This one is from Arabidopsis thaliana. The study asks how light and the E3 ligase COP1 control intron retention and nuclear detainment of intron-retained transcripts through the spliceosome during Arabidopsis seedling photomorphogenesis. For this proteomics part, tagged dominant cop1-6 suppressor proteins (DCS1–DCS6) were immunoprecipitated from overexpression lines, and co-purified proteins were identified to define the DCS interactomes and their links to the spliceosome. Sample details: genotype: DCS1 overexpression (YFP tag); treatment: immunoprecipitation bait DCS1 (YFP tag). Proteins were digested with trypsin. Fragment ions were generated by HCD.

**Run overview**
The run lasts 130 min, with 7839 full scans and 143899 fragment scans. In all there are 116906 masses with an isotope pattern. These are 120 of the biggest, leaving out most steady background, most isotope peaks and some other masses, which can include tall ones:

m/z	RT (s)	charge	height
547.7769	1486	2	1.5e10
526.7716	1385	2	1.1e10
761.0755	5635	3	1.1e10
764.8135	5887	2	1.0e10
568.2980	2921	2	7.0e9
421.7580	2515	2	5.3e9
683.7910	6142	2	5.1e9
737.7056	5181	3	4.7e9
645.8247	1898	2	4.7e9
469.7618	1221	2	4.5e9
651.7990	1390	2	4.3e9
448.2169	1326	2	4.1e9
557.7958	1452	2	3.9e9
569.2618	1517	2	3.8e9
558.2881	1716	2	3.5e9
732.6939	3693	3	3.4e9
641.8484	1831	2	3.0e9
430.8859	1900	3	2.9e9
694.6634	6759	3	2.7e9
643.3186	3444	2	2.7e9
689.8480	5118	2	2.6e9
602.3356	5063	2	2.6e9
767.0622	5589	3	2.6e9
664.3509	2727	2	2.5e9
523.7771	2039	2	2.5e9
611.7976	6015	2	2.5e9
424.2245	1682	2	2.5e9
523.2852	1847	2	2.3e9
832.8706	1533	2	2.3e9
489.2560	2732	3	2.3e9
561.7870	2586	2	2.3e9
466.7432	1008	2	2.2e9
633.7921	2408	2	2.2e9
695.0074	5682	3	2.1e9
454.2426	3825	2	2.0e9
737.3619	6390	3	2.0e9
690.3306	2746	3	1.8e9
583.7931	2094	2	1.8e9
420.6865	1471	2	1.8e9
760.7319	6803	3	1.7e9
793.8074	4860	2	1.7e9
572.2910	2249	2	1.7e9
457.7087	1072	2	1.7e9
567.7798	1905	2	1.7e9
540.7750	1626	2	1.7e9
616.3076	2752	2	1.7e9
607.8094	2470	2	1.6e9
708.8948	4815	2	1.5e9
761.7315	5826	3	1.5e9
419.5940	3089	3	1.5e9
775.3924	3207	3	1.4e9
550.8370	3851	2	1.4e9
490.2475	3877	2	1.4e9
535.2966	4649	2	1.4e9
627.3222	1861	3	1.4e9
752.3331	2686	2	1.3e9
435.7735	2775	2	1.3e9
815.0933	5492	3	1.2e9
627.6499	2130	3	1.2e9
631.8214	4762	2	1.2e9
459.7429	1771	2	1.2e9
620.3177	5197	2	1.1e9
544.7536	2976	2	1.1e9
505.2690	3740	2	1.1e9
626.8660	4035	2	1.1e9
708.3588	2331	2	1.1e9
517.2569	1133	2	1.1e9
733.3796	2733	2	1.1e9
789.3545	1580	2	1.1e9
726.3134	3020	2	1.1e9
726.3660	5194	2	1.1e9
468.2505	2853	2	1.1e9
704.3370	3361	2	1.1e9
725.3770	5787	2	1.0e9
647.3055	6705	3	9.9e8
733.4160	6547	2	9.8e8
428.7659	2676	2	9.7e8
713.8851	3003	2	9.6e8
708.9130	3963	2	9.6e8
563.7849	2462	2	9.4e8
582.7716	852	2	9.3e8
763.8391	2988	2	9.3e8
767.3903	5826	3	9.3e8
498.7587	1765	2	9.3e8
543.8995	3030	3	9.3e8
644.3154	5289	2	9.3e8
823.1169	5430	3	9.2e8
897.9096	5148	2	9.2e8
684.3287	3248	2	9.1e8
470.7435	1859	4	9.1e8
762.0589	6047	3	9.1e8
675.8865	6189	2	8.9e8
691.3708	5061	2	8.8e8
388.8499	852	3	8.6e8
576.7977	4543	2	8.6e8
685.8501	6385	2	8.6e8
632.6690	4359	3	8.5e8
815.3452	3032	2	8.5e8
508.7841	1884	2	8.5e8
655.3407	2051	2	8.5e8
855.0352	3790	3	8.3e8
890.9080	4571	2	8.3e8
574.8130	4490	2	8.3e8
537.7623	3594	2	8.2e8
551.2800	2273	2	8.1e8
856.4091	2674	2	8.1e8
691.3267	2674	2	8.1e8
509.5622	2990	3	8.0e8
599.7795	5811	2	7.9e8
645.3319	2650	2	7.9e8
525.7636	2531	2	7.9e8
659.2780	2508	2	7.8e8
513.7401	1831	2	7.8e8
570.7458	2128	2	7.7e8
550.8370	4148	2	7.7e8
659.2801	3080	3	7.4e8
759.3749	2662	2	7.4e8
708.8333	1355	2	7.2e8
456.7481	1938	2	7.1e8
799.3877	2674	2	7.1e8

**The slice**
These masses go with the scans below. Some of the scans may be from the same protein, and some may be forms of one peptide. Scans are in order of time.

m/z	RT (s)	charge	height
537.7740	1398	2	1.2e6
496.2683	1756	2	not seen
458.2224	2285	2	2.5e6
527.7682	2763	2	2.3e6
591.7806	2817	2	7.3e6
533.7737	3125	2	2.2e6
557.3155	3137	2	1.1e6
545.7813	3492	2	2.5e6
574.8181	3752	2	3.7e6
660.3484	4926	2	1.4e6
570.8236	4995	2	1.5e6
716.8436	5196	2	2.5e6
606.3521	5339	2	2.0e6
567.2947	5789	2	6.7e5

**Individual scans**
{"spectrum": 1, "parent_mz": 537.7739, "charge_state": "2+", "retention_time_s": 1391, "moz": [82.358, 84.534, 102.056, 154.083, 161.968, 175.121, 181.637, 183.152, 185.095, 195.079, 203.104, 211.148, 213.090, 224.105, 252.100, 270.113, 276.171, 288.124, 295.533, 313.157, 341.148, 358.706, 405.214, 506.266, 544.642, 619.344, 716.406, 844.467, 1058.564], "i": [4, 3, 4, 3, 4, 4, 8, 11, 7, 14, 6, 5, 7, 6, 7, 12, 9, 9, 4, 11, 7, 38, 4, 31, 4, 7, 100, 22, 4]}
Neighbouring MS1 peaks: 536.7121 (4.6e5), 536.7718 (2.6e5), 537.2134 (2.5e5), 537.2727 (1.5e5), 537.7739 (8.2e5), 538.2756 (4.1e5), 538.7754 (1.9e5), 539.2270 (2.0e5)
Interpretation: ETGAPITETR
Confidence: 99%
Runners-up: none found
Source protein: NADP-dependent malic enzyme 2 (NADP-ME2, Q9LYG3)
Peak identities: 175.121 y1 | 276.171 y2 | 405.214 y3 | 506.266 y4 | 716.406 y6 | 358.706 y6(2+) | 844.467 y8 | 288.124 b3 | 213.090 b2-18 | 270.113 b3-18 | 341.148 b4-18 | 102.056 a1 | 203.104 a2 | 183.152 internal-PI-28 | 211.148 internal-PI

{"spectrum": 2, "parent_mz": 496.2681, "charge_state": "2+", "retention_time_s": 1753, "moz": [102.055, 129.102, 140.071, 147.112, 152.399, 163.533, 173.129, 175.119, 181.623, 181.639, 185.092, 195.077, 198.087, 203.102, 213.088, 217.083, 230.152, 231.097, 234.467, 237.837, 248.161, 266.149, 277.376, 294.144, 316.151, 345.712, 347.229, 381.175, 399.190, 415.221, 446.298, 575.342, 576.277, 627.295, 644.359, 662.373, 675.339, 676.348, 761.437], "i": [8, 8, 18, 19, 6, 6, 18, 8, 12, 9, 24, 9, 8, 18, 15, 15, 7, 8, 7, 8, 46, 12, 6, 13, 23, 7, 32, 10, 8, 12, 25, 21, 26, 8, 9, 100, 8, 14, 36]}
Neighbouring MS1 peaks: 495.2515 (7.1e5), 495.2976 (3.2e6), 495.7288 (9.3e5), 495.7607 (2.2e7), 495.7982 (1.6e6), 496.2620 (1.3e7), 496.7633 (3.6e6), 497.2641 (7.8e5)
Interpretation: ETVSEVVTK
Confidence: 99%
Runners-up: none found
Source protein: Pulmonary surfactant-associated protein B (At5g01800, Q9LZW6)
Peak identities: 147.112 y1 | 248.161 y2 | 347.229 y3 | 446.298 y4 | 575.342 y5 | 662.373 y6 | 761.437 y7 | 231.097 b2 | 129.102 y1-18 | 230.152 y2-18 | 644.359 y6-18 | 213.088 b2-18 | 399.190 b4-18 | 627.295 b6-18 | 102.055 a1 | 203.102 a2 | 217.083 internal-SE | 316.151 internal-VSE | 415.221 internal-VSEV

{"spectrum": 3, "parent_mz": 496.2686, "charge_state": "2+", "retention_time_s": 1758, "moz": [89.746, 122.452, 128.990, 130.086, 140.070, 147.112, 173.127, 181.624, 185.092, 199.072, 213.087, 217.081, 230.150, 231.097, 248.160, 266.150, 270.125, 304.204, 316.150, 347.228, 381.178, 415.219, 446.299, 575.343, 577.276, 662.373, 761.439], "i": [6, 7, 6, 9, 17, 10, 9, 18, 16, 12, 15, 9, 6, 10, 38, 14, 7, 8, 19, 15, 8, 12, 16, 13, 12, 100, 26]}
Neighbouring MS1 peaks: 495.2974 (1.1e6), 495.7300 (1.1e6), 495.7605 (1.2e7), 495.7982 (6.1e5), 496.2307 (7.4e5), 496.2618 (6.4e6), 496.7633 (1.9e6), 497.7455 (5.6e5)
Same precursor as scan 2 and at about the same time. Recurring here: scan 2's b2, y1, y2, y3, y4, y5, y6 and y7.
Interpretation: ETVSEVVTK
Confidence: 99%
Runners-up: none found
Source protein: Pulmonary surfactant-associated protein B (At5g01800, Q9LZW6)
Peak identities: 147.112 y1 | 248.160 y2 | 347.228 y3 | 446.299 y4 | 575.343 y5 | 662.373 y6 | 761.439 y7 | 231.097 b2 | 130.086 y1-17 | 230.150 y2-18 | 213.087 b2-18 | 199.072 internal-SE-18 | 217.081 internal-SE | 316.150 internal-VSE | 415.219 internal-VSEV

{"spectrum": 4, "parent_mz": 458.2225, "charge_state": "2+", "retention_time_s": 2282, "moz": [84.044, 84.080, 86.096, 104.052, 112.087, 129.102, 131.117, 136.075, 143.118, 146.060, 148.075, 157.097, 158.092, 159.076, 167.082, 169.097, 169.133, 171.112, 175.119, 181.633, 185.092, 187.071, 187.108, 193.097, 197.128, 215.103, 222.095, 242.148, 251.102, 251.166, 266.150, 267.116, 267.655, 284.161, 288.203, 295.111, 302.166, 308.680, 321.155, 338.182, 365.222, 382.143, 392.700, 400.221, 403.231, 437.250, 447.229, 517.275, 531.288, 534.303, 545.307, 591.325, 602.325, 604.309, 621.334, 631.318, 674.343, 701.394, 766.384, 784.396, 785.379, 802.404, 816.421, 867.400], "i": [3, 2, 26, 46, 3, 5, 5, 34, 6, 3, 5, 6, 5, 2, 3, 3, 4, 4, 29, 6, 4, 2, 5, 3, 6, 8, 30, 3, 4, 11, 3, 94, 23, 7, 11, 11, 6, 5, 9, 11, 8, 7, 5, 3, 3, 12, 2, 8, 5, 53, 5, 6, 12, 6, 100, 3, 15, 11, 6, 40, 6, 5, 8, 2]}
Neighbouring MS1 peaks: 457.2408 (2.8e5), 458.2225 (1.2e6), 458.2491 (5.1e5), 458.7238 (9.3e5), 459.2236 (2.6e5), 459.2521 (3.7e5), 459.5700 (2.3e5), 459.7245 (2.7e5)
Interpretation: MYSPVYR
Confidence: 99%
Runners-up: none found
Source protein: NADP-dependent malic enzyme 2 (NADP-ME2, Q9LYG3) (or a close relative)
Peak identities: 175.119 y1 | 338.182 y2 | 437.250 y3 | 534.303 y4 | 267.655 y4(2+) | 621.334 y5 | 784.396 y6 | 392.700 y6(2+) | 295.111 b2 | 382.143 b3 | 158.092 y1-17 | 321.155 y2-17 | 517.275 y4-17 | 604.309 y5-17 | 302.166 y5-18(2+) | 766.384 y6-18 | 267.116 a2 | 157.097 internal-SP-28 | 167.082 internal-SP-18 | 169.133 internal-PV-28 | 185.092 internal-SP | 197.128 internal-PV | 251.102 internal-YS | 266.150 internal-SPV-18 | 284.161 internal-SPV | 104.052 imm. M | 112.087 imm. R-17 | 136.075 imm. Y

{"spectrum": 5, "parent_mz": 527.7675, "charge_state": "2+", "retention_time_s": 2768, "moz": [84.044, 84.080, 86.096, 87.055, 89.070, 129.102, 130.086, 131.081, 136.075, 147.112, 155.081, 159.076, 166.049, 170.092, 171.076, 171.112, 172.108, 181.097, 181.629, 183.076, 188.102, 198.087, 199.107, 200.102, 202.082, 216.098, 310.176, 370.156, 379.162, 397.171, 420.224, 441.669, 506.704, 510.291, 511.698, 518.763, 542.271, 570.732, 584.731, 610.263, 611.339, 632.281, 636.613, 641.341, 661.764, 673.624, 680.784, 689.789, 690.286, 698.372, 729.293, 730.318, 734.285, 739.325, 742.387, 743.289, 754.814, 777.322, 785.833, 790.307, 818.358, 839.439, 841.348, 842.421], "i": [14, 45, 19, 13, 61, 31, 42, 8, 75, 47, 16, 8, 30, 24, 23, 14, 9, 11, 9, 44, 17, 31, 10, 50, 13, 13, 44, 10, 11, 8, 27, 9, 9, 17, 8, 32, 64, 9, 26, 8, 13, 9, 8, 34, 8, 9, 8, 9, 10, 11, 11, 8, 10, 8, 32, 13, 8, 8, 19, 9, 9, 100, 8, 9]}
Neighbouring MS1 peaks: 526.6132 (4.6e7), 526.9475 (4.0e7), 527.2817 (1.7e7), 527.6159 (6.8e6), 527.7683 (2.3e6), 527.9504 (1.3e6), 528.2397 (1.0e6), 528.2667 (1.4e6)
Interpretation: QSPTVGYFR
Confidence: 98%
Runners-up: none found
Source protein: Is a member of the PF|00364 Biotin-requiring enzymes family (BLP1, Q8VZ68)
Peak identities: 542.271 y4 | 641.341 y5 | 742.387 y6 | 839.439 y7 | 420.224 y7(2+) | 216.098 b2 | 198.087 b2-18 | 397.171 b4-17 | 188.102 a2 | 518.763 prec-18(2+) | 84.044 imm. Q-17 | 136.075 imm. Y

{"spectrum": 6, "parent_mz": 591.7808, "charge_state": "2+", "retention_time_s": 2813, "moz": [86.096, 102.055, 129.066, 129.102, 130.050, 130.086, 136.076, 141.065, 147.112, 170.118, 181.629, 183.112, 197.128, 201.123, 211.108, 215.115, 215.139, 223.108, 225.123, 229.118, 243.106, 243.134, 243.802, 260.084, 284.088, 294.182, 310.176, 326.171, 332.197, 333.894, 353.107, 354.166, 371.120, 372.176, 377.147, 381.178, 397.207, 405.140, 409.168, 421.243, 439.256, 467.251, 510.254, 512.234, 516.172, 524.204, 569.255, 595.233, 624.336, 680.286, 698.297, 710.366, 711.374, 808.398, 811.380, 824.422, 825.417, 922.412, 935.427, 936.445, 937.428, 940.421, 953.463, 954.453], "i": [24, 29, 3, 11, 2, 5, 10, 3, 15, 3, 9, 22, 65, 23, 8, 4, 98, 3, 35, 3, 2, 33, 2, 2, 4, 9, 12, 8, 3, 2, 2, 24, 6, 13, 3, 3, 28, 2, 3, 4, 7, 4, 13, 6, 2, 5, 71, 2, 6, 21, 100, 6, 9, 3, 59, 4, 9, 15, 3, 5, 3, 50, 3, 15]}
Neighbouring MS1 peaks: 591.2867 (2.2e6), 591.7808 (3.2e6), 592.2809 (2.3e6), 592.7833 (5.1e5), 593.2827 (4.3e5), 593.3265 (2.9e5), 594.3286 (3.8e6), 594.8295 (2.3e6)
Interpretation: ELEIEGDSYK
Confidence: 99%
Runners-up: none found
Source protein: Alpha-glucan water dikinase 1, chloroplastic (GWD1, Q9SAC6)
Peak identities: 147.112 y1 | 310.176 y2 | 397.207 y3 | 512.234 y4 | 569.255 y5 | 698.297 y6 | 811.380 y7 | 940.421 y8 | 243.134 b2 | 372.176 b3 | 129.102 y1-18 | 130.086 y1-17 | 680.286 y6-18 | 922.412 y8-18 | 225.123 b2-18 | 354.166 b3-18 | 467.251 b4-18 | 102.055 a1 | 215.139 a2 | 86.096 imm. L/I | 136.076 imm. Y

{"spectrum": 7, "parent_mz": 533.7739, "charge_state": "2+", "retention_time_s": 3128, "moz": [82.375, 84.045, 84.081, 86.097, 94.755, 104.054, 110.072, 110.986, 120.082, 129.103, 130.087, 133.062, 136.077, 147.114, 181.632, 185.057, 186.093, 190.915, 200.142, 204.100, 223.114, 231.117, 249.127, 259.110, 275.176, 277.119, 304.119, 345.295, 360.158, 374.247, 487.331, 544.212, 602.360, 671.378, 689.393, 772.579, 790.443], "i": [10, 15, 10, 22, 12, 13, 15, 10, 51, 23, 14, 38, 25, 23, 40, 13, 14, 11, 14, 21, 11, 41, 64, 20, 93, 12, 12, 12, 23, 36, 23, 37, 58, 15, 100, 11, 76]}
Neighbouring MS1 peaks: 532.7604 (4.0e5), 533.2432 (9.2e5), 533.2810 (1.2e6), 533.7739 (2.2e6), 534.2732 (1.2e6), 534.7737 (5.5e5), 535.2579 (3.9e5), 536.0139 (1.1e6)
Interpretation: EFTSDLVGAK
Confidence: 99%
Runners-up: none found
Source protein: Alpha-glucan water dikinase 1, chloroplastic (GWD1, Q9SAC6)
Peak identities: 147.114 y1 | 275.176 y3 | 374.247 y4 | 487.331 y5 | 602.360 y6 | 689.393 y7 | 790.443 y8 | 129.103 y1-18 | 130.087 y1-17 | 200.142 y2-18 | 671.378 y7-18 | 259.110 b2-18 | 360.158 b3-18 | 249.127 a2 | 304.119 internal-TSD | 84.045 imm. E-18 | 84.081 imm. K-17 | 86.097 imm. L/I | 120.082 imm. F

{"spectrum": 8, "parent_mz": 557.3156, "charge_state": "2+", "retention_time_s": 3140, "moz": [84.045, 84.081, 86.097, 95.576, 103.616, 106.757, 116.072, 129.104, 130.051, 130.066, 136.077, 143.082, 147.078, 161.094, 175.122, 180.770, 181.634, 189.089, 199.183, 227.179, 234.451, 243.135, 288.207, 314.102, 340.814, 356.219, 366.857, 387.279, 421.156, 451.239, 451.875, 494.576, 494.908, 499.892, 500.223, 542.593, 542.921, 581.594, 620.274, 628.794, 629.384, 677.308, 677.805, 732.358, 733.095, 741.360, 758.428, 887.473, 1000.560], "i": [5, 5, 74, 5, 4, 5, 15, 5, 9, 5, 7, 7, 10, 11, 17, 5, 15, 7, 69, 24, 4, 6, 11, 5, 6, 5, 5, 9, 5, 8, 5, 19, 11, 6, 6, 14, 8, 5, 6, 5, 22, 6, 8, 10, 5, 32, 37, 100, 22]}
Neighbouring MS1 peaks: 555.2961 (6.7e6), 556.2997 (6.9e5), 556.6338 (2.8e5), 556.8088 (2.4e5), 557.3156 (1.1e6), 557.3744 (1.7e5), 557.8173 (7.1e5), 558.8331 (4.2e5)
Interpretation: LLEENQVLR
Confidence: 99%
Runners-up: none found
Source protein: Endoplasmic reticulum transmembrane protein (At1g11905, A0A178WH31)
Peak identities: 175.122 y1 | 288.207 y2 | 387.279 y3 | 629.384 y5 | 758.428 y6 | 887.473 y7 | 1000.560 y8 | 227.179 b2 | 199.183 a2 | 84.045 imm. E-18 | 86.097 imm. L/I

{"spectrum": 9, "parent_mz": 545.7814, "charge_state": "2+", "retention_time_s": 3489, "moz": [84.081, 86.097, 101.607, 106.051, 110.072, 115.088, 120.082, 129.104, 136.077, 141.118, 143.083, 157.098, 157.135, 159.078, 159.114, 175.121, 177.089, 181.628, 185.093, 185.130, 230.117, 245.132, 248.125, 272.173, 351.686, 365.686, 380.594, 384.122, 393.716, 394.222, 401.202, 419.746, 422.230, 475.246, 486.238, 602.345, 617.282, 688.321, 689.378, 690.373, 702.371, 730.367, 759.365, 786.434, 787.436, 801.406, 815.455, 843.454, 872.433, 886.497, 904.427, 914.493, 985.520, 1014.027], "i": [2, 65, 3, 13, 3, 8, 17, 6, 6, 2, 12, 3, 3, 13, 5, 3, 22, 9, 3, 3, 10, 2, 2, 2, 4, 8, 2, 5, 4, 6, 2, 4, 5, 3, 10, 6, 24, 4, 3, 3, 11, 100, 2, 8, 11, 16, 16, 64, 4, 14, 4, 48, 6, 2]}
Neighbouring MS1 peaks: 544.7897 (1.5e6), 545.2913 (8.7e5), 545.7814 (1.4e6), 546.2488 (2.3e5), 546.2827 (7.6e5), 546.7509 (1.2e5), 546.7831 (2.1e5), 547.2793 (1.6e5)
Interpretation: VRDDMLLAAS
Confidence: 99%
Runners-up: none found
Source protein: NADP-dependent malic enzyme 2 (NADP-ME2, Q9LYG3) (or a close relative)
Peak identities: 106.051 y1 | 177.089 y2 | 248.125 y3 | 486.238 b4 | 617.282 b5 | 730.367 b6 | 365.686 b6(2+) | 843.454 b7 | 422.230 b7(2+) | 914.493 b8 | 985.520 b9 | 159.078 y2-18 | 230.117 y3-18 | 702.371 a6 | 815.455 a7 | 886.497 a8 | 115.088 internal-AA-28 | 143.083 internal-AA | 157.135 internal-LA-28 | 185.130 internal-LA | 86.097 imm. L/I

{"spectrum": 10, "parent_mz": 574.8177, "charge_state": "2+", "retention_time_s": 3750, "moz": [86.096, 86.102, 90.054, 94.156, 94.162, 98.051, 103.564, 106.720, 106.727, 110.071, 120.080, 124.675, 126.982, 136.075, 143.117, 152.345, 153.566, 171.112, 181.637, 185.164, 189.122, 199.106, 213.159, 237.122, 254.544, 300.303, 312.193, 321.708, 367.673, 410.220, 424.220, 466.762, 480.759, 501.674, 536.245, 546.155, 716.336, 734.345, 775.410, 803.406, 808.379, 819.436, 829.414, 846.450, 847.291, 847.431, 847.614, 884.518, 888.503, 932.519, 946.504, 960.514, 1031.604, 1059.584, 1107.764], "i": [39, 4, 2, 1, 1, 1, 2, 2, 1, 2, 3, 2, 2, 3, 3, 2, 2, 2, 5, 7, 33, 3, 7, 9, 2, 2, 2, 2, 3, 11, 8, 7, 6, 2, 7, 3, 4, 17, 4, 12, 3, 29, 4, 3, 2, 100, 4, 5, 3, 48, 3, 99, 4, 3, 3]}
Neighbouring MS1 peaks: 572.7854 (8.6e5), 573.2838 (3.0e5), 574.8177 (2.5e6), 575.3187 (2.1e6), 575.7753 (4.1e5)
Interpretation: TYDRPTIIVA
Confidence: 99%
Runners-up: none found
Source protein: Alpha-glucan water dikinase 1, chloroplastic (GWD1, Q9SAC6)
Peak identities: 90.054 y1 | 189.122 y2 | 884.518 y8 | 536.245 b4 | 734.345 b6 | 367.673 b6(2+) | 847.431 b7 | 424.220 b7(2+) | 960.514 b8 | 480.759 b8(2+) | 1059.584 b9 | 171.112 y2-18 | 716.336 b6-18 | 829.414 b7-18 | 237.122 a2 | 819.436 a7 | 932.519 a8 | 185.164 internal-IV-28 | 199.106 internal-PT | 213.159 internal-IV | 312.193 internal-PTI | 86.096 imm. L/I | 136.075 imm. Y

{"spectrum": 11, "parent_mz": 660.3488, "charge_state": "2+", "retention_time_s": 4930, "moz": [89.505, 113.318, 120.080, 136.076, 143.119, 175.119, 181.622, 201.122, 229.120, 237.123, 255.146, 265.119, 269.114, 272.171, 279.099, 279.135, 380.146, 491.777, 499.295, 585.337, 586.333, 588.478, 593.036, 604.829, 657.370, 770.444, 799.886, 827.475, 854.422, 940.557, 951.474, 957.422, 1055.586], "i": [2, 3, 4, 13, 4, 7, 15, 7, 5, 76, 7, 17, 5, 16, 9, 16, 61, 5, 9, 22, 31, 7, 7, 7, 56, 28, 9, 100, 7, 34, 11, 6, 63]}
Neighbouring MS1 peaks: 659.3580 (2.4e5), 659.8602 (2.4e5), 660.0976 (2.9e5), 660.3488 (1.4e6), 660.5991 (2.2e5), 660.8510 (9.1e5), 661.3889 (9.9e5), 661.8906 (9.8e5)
Interpretation: TYDLGLASNLPR
Confidence: 99%
Runners-up: none found
Source protein: NADP-dependent malic enzyme 2 (NADP-ME2, Q9LYG3)
Peak identities: 175.119 y1 | 272.171 y2 | 499.295 y4 | 586.333 y5 | 657.370 y6 | 770.444 y7 | 827.475 y8 | 940.557 y9 | 1055.586 y10 | 265.119 b2 | 380.146 b3 | 255.146 y2-17 | 237.123 a2 | 201.122 internal-DL-28 | 229.120 internal-DL | 279.099 internal-YD | 136.076 imm. Y

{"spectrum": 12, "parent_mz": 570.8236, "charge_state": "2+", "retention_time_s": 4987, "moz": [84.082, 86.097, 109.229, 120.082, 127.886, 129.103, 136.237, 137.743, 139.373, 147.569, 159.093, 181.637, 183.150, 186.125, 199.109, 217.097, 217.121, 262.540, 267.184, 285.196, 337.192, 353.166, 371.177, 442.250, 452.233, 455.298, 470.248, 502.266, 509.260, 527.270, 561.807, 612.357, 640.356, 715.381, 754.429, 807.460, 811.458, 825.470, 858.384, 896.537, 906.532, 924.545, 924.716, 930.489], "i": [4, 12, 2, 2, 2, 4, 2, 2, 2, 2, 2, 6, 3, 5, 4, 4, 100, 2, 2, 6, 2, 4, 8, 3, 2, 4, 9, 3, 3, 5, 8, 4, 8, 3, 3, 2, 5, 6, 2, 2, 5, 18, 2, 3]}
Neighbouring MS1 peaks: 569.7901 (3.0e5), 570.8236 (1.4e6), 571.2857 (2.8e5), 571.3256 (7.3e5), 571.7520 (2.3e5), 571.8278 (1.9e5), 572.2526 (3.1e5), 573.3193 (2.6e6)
Interpretation: GKVPSWVGIPT
Confidence: 99%
Runners-up: none found
Source protein: Alpha-glucan water dikinase 1, chloroplastic (GWD1, Q9SAC6)
Peak identities: 217.121 y2 | 186.125 b2 | 285.196 b3 | 754.429 b7 | 811.458 b8 | 924.545 b9 | 199.109 y2-18 | 267.184 b3-18 | 906.532 b9-18 | 353.166 internal-PSW-18 | 371.177 internal-PSW | 470.248 internal-VPSW | 527.270 internal-PSWVG | 640.356 internal-PSWVGI | 84.082 imm. K-17 | 86.097 imm. L/I | 159.093 imm. W

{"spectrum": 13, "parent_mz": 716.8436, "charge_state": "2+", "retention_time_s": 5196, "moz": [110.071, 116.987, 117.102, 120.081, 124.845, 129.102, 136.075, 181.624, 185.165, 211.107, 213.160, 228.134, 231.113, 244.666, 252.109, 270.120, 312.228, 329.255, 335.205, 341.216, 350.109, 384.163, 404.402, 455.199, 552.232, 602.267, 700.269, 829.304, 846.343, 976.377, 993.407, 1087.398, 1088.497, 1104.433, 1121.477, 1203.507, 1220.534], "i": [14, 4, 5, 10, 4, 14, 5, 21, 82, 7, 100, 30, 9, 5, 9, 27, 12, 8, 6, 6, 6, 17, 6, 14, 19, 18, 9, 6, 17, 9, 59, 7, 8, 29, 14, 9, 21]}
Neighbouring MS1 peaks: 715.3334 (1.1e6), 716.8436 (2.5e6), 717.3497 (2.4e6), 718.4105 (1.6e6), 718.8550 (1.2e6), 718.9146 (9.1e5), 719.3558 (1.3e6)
Interpretation: VLVQFEDFANHN
Confidence: 99%
Runners-up: none found
Source protein: NADP-dependent malic enzyme 2 (NADP-ME2, Q9LYG3)
Peak identities: 270.120 y2 | 384.163 y3 | 455.199 y4 | 602.267 y5 | 846.343 y7 | 993.407 y8 | 1220.534 y10 | 213.160 b2 | 312.228 b3 | 252.109 y2-18 | 700.269 y6-17 | 829.304 y7-17 | 976.377 y8-17 | 1104.433 y9-17 | 552.232 y9-18(2+) | 1203.507 y10-17 | 185.165 a2 | 228.134 internal-VQ | 341.216 internal-LVQ | 110.071 imm. H | 120.081 imm. F

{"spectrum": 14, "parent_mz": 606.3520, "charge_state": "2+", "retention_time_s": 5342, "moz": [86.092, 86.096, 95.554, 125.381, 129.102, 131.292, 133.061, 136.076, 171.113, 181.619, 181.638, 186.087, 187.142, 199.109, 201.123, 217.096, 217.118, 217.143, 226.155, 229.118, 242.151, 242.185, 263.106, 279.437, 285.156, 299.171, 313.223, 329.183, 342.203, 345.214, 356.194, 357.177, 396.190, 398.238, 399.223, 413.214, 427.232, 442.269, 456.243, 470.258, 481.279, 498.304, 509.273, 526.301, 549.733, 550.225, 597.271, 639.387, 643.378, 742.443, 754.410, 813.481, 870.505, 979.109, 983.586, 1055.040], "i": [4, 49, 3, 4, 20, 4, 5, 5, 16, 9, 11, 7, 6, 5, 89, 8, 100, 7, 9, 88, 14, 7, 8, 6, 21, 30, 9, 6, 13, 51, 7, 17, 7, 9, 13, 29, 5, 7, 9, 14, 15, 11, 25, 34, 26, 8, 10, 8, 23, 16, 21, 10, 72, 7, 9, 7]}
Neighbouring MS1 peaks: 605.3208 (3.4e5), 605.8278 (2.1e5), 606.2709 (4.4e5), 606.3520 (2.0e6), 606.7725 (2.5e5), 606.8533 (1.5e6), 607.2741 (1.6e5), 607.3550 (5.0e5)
Interpretation: DLIGAVNAIKPT
Confidence: 99%
Runners-up: none found
Source protein: NADP-dependent malic enzyme 2 (NADP-ME2, Q9LYG3)
Peak identities: 217.118 y2 | 345.214 y3 | 643.378 y6 | 742.443 y7 | 813.481 y8 | 870.505 y9 | 983.586 y10 | 229.118 b2 | 342.203 b3 | 399.223 b4 | 470.258 b5 | 754.410 b8 | 199.109 y2-18 | 398.238 y8-18(2+) | 201.123 a2 | 442.269 a5 | 171.113 internal-IG | 186.087 internal-NA | 226.155 internal-KP | 242.151 internal-IGA | 242.185 internal-IK | 285.156 internal-AVN | 299.171 internal-NAI | 313.223 internal-AIK | 356.194 internal-AVNA | 86.096 imm. L/I

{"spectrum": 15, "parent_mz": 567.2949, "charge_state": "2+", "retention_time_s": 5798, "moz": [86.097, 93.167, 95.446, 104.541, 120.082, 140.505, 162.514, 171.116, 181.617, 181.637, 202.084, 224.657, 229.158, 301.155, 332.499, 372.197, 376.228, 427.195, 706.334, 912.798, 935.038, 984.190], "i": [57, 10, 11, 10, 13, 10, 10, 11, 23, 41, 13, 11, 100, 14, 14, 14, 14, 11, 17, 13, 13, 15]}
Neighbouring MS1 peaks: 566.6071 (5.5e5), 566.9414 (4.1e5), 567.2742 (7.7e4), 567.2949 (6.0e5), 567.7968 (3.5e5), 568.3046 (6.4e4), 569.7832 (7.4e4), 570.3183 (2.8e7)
Interpretation: NSVATGEVFPL
Confidence: 65%
Runners-up: other, probability 35%
Source protein: 3-isopropylmalate dehydratase small subunit 2 (SSU2, Q9ZW84), if the peptide is right
Peak identities: 229.158 y2 | 376.228 y3 | 202.084 b2 | 301.155 b3 | 86.097 imm. L/I | 120.082 imm. F

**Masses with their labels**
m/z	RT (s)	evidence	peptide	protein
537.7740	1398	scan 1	ETGAPITETR	NADP-ME2
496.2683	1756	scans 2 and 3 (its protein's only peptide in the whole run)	ETVSEVVTK	Pulmonary surfactant-associated protein B (Q9LZW6) (rests on one peptide)
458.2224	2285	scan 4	MYSPVYR	NADP-ME2 (or a close relative)
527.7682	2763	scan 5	QSPTVGYFR	BLP1
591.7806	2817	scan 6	ELEIEGDSYK	GWD1
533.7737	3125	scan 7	EFTSDLVGAK	GWD1
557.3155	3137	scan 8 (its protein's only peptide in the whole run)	LLEENQVLR	Endoplasmic reticulum transmembrane protein (A0A178WH31) (rests on one peptide)
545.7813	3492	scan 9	VRDDMLLAAS	NADP-ME2 (or a close relative)
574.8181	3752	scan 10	TYDRPTIIVA	GWD1
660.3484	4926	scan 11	TYDLGLASNLPR	NADP-ME2
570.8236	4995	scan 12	GKVPSWVGIPT	GWD1
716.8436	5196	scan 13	VLVQFEDFANHN	NADP-ME2
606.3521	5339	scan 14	DLIGAVNAIKPT	NADP-ME2
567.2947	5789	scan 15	NSVATGEVFPL (uncertain)	SSU2, if the peptide is right

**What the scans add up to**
- Scans 1, 4, 9, 11, 13 and 14: 6 peptides of NADP-dependent malic enzyme 2 (NADP-ME2, Q9LYG3). These scans cover residues 274-285, 354-363, 399-410, 508-517, 556-567 and 579-585 of its 588 residues. 2 of the peptides could also come from a close relative.
- Scans 6, 7, 10 and 12: 4 peptides of Alpha-glucan water dikinase 1, chloroplastic (GWD1, Q9SAC6). These scans cover residues 443-452, 968-977, 1087-1096 and 1105-1115 of its 1399 residues.